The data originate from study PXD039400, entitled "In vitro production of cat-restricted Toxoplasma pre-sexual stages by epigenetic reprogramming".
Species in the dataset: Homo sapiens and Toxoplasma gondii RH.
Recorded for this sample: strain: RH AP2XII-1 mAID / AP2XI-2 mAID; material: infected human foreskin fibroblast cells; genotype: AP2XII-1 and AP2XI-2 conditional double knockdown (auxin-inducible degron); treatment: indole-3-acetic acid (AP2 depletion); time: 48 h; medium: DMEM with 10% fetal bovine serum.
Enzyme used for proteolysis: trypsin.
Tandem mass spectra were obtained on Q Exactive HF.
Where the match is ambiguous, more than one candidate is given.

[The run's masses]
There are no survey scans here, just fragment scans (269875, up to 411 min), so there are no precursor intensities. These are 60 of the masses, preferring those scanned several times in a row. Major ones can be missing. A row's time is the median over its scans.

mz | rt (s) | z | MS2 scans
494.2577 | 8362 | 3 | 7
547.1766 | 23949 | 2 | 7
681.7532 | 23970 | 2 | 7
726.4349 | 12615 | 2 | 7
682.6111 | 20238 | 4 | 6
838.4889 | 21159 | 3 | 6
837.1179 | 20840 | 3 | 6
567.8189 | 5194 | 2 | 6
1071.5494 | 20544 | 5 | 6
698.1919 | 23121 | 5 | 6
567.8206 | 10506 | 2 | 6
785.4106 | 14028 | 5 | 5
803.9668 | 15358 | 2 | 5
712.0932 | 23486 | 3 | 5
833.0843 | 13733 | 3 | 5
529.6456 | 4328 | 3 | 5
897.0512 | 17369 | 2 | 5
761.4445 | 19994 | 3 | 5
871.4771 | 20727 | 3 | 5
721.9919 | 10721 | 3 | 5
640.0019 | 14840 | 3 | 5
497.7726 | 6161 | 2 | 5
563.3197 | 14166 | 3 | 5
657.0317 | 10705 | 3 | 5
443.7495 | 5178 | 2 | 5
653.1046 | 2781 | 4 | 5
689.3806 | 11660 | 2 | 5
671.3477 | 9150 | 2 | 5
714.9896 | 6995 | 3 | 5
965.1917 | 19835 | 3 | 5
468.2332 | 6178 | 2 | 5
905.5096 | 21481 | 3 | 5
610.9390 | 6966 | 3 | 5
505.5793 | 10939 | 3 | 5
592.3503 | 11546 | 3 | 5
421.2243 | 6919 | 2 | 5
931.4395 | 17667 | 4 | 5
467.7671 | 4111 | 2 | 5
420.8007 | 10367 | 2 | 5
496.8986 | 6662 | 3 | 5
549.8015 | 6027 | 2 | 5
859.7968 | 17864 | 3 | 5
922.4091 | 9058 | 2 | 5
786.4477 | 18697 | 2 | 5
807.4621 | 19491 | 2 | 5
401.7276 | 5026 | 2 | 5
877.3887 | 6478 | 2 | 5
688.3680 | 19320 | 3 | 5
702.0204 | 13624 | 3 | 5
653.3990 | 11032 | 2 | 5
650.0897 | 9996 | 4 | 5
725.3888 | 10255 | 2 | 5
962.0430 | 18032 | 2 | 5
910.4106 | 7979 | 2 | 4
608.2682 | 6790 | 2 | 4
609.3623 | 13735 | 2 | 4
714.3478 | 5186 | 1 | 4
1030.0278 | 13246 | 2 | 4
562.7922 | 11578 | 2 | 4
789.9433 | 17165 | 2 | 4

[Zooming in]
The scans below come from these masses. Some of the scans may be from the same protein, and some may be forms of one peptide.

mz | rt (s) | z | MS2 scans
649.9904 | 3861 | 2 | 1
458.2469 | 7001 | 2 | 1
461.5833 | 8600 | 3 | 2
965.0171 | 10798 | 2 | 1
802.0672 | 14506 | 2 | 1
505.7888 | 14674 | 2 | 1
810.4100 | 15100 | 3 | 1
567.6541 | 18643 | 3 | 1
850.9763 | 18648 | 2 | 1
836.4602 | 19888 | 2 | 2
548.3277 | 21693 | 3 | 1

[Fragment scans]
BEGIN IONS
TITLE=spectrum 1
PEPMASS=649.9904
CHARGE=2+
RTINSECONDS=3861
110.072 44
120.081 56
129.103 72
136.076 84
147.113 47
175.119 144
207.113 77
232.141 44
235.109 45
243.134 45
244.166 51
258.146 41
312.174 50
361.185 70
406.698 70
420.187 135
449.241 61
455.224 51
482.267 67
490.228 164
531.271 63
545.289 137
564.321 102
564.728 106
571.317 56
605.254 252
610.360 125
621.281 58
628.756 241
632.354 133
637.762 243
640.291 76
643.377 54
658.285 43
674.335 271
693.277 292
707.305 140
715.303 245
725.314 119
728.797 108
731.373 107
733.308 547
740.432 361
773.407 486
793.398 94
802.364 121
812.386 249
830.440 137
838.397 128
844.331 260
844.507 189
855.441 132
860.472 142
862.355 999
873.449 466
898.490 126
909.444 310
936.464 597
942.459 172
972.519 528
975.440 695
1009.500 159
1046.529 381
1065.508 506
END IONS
Sequence: unassigned

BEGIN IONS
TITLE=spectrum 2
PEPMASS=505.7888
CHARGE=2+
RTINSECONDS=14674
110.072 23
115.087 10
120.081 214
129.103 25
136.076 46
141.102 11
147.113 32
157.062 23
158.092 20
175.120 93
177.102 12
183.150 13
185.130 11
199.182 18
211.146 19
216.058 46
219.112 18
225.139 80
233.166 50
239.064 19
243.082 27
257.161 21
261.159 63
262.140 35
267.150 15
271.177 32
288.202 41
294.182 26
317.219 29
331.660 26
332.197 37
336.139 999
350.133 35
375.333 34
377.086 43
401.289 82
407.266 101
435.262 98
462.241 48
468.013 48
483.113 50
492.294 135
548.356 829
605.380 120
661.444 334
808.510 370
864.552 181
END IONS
Sequence: SDFLFLLR
How sure: 99%
From: TrmA family RNA methyltransferase (TGVEG_247740, V4ZKJ5, Toxoplasma gondii)
Fragment annotation: 120.08: imm(F), 158.09: y(1)-NH3, 175.12: y(1), 233.17: int. FL-CO, 261.16: int. FL, 271.18: y(2)-NH3, 288.20: y(2), 350.13: b(3), 401.29: y(3), 548.36: y(4), 661.44: y(5), 808.51: y(6)

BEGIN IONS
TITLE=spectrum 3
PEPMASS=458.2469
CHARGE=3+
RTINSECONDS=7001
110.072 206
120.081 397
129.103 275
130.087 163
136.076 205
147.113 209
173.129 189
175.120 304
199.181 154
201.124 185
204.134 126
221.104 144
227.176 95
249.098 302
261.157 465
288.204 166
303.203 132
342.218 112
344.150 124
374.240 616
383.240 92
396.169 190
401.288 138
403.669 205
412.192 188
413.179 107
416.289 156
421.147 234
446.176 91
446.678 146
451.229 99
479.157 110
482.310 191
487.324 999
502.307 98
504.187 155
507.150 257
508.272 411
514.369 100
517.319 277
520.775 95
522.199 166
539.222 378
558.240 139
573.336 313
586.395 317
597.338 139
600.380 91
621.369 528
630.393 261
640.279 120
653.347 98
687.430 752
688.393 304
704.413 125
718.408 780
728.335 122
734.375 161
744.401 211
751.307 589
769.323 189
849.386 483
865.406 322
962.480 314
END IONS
Sequence: QHGDTFTVLLGGK
How sure: 99%
From: Cytochrome P450 7B1 (CYP7B1, O75881, Homo sapiens)
Fragment annotation: 110.07: imm(H), 120.08: imm(F), 129.10: y(1)-H2O, 130.09: y(1)-NH3, 147.11: y(1), 204.13: y(2), 249.10: b(2)-NH3, 261.16: y(3), 374.24: y(4), 421.15: b(4)-NH3, 487.32: y(5), 522.20: b(5)-NH3, 539.22: b(5), 586.40: y(6), 769.32: b(7)-H2O

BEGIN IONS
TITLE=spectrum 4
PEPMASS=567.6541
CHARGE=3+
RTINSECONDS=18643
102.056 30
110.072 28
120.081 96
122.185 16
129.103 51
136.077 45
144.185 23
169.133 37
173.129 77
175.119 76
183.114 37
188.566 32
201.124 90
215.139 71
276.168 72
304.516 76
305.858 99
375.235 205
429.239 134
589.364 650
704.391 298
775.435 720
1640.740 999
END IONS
Sequence: LSLLDAALEADTLVTR
How sure: 90%
From: Glutamic acid-rich protein, putative (BN1205_082990, V4ZNF6, Toxoplasma gondii)
Fragment annotation: 102.06: imm(E), 173.13: a(2), 175.12: y(1), 183.11: b(2)-H2O, 201.12: b(2), 215.14: int. TL, 276.17: y(2), 375.24: y(3), 429.24: int. SLLD, 589.36: y(5), 704.39: y(6), 775.44: y(7)

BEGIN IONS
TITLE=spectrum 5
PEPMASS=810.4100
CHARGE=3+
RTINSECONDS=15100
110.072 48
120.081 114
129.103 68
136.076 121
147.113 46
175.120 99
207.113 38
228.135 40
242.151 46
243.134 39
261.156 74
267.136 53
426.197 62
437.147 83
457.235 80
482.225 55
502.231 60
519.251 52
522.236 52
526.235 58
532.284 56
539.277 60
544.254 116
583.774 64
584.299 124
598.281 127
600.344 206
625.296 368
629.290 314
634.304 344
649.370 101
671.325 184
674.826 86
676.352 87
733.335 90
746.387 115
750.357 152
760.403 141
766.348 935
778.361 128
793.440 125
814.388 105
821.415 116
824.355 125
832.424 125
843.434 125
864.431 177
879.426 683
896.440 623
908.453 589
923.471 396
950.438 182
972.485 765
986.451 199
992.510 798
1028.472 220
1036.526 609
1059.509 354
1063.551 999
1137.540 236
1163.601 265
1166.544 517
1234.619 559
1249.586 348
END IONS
Sequence: RPPAGVASGDEETVALLHFFC(cam)R
How sure: 99%
From: Glutamic acid-rich protein, putative (BN1205_082990, V4ZNF6, Toxoplasma gondii)
Fragment annotation: 110.07: imm(H), 120.08: imm(F), 175.12: y(1), 228.14: int. AGV, 482.23: y(3), 519.25: b(11)++, 532.28: y(8)++, 583.77: b(12)++, 625.30: b(13)-H2O++, 629.29: y(4), 634.30: b(13)++, 649.37: b(7), 674.83: b(14)-H2O++, 766.35: y(5), 793.44: b(9), 832.42: b(17)++, 879.43: y(6), 908.45: b(10), 992.51: y(7), 1063.55: y(8), 1166.54: b(12), 1249.59: b(13)-H2O

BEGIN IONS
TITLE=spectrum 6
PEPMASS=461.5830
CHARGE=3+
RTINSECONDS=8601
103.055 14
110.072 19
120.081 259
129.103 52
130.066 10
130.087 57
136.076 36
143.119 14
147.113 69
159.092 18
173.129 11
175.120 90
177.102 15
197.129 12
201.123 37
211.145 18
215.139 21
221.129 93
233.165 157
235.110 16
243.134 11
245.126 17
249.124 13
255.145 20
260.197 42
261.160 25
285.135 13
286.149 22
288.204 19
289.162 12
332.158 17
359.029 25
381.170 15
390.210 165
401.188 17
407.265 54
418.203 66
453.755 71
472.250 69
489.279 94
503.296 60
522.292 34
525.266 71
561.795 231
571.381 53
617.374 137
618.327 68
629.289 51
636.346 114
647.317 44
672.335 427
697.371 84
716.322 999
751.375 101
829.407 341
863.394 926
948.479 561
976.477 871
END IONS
Sequence: FISELRDDFLK
How sure: 99%
From: Cytochrome P450 7B1 (CYP7B1, O75881, Homo sapiens)
Fragment annotation: 120.08: imm(F), 129.10: y(1)-H2O, 130.09: y(1)-NH3, 147.11: y(1), 233.17: a(2), 260.20: y(2), 261.16: b(2), 407.27: y(3), 453.76: y(7)++, 522.29: y(4), 561.80: y(9)++, 948.48: a(8), 976.48: b(8)

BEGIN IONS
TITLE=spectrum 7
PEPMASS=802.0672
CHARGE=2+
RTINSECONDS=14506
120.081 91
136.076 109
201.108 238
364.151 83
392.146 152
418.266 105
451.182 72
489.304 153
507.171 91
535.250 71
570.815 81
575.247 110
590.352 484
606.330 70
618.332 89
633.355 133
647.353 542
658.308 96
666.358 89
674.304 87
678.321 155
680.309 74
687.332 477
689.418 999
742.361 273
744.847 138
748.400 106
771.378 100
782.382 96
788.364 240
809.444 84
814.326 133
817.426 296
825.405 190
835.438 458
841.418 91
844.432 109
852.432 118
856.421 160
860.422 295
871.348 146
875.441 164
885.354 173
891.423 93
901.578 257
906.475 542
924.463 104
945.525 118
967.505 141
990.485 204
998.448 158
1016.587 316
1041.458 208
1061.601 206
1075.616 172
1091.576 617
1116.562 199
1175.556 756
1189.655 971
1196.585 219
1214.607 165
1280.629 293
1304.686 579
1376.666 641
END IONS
Sequence: no reliable match
Some peaks fit a peptide that may have been co-isolated: AEYSYEAALTGADC(cam)VIVTAGLTK, charge 3, m/z 801.73; its peaks: 364.15: b(3), 418.27: y(4), 451.18: b(4), 489.30: y(5), 590.35: y(6), 689.42: y(7), 814.33: b(7), 998.45: b(9), 1061.60: y(10), 1304.69: y(13)

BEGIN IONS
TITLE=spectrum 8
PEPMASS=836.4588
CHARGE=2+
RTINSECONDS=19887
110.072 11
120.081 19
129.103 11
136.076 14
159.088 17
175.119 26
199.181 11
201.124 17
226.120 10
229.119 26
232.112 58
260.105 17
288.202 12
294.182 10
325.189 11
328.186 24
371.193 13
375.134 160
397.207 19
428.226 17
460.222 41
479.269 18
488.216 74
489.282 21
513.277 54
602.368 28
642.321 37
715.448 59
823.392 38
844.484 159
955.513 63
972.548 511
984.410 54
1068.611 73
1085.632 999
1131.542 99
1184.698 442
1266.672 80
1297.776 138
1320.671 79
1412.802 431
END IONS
Sequence: C(cam)VDLVIQELINTVR
How sure: 99%
From: Dynamin-2 (DNM2, P50570, Homo sapiens)
Fragment annotation: 175.12: y(1), 201.12: int. TV, 229.12: int. DL, 232.11: a(2), 260.11: b(2), 328.19: int. VDL, 371.19: int. IQE, 375.13: b(3), 460.22: a(4), 488.22: b(4), 489.28: y(4), 602.37: y(5), 715.45: y(6), 844.48: y(7), 955.51: y(8)-NH3, 972.55: y(8), 1068.61: y(9)-NH3, 1085.63: y(9), 1184.70: y(10), 1297.78: y(11), 1412.80: y(12)

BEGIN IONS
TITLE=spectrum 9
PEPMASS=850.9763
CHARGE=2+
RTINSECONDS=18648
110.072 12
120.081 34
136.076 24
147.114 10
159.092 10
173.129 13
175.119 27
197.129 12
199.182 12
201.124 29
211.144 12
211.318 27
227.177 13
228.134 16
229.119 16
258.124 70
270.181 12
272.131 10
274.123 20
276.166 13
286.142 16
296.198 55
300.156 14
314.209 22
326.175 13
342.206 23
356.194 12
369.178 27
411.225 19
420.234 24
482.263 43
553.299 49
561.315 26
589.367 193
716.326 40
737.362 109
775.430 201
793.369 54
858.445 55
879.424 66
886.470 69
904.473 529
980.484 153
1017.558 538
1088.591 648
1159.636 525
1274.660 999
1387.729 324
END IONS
Same neutral mass as scan 4, at another charge and at about the same time. Shared peaks include that scan's b(2), y(1), y(2), y(5) and y(7).
Sequence: LSLLDAALEADTLVTR
How sure: 99%
From: Glutamic acid-rich protein, putative (BN1205_082990, V4ZNF6, Toxoplasma gondii)
Fragment annotation: 173.13: a(2), 175.12: y(1), 199.18: int. LL-CO, 201.12: b(2), 227.18: int. LL, 229.12: int. LD, 276.17: y(2), 296.20: b(3)-H2O, 300.16: int. LDA, 314.21: b(3), 589.37: y(5), 775.43: y(7), 886.47: y(8)-H2O, 904.47: y(8), 1017.56: y(9), 1088.59: y(10), 1159.64: y(11), 1274.66: y(12), 1387.73: y(13)

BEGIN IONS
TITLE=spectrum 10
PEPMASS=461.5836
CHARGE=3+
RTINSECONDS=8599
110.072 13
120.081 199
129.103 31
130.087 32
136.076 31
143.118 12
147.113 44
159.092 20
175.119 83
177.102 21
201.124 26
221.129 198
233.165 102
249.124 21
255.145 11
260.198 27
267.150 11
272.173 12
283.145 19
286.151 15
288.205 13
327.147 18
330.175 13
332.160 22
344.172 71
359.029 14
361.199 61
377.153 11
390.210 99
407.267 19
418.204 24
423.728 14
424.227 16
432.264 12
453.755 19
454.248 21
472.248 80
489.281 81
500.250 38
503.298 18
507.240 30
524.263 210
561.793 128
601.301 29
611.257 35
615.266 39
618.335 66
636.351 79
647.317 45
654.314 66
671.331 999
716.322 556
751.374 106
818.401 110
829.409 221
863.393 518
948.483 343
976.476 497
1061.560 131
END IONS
The same precursor as scan 6 and at about the same time. The peaks in common include that scan's b(8), y(1), y(2), y(3), y(7)++ and y(9)++.
Sequence: FISELRDDFLK
How sure: 99%
From: Cytochrome P450 7B1 (CYP7B1, O75881, Homo sapiens)
Fragment annotation: 120.08: imm(F), 129.10: y(1)-H2O, 130.09: y(1)-NH3, 147.11: y(1), 233.17: a(2), 260.20: y(2), 407.27: y(3), 453.76: y(7)++, 561.79: y(9)++, 618.34: y(10)++, 948.48: a(8), 976.48: b(8)

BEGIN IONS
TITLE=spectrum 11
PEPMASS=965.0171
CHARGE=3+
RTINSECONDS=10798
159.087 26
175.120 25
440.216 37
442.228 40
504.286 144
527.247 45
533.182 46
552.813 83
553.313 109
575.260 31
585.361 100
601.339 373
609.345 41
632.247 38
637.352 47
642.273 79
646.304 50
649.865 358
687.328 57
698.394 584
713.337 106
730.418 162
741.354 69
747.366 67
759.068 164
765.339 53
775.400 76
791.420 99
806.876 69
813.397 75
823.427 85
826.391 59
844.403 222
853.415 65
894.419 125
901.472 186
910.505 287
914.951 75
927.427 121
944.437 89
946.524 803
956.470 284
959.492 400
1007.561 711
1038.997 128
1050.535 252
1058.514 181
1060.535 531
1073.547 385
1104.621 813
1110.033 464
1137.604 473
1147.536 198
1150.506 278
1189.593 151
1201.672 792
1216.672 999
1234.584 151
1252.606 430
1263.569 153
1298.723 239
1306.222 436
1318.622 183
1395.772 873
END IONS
Sequence: unidentified

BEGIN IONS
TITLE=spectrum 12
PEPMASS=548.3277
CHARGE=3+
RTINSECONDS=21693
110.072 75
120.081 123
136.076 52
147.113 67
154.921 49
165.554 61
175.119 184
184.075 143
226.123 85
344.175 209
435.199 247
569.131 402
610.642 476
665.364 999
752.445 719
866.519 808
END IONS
Sequence: HTELLALLDLLVHR
How sure: 60%
From: Glutamic acid-rich protein, putative (BN1205_082990, V4ZNF6, Toxoplasma gondii), if the peptide is right
Fragment annotation: 110.07: imm(H), 175.12: y(1), 665.36: b(6), 752.45: y(6)

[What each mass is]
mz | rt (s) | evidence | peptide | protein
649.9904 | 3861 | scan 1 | unlabelled | -
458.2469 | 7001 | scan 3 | QHGDTFTVLLGGK | CYP7B1
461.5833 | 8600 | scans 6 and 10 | FISELRDDFLK | CYP7B1
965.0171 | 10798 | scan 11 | unlabelled | -
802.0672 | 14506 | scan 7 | unlabelled | -
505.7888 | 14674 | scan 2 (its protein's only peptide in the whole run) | SDFLFLLR | TrmA family RNA methyltransferase (V4ZKJ5) (rests on one peptide)
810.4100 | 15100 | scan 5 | RPPAGVASGDEETVALLHFFC(cam)R | Glutamic acid-rich protein, putative (V4ZNF6)
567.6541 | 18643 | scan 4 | LSLLDAALEADTLVTR | Glutamic acid-rich protein, putative (V4ZNF6)
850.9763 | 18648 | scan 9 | LSLLDAALEADTLVTR | Glutamic acid-rich protein, putative (V4ZNF6)
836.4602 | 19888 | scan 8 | C(cam)VDLVIQELINTVR | DNM2
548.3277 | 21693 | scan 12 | HTELLALLDLLVHR (uncertain) | Glutamic acid-rich protein, putative (V4ZNF6), if the peptide is right

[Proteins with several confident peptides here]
- Scans 3, 6 and 10: 2 peptides of Cytochrome P450 7B1 (CYP7B1, O75881, Homo sapiens). These scans cover residues 76-88 and 208-218 of its 506 residues.
- Scans 4, 5 and 9: 2 peptides of Glutamic acid-rich protein, putative (BN1205_082990, V4ZNF6, Toxoplasma gondii). These scans cover residues 16-31 and 1192-1213 of its 2698 residues. Scan 12 may belong here too.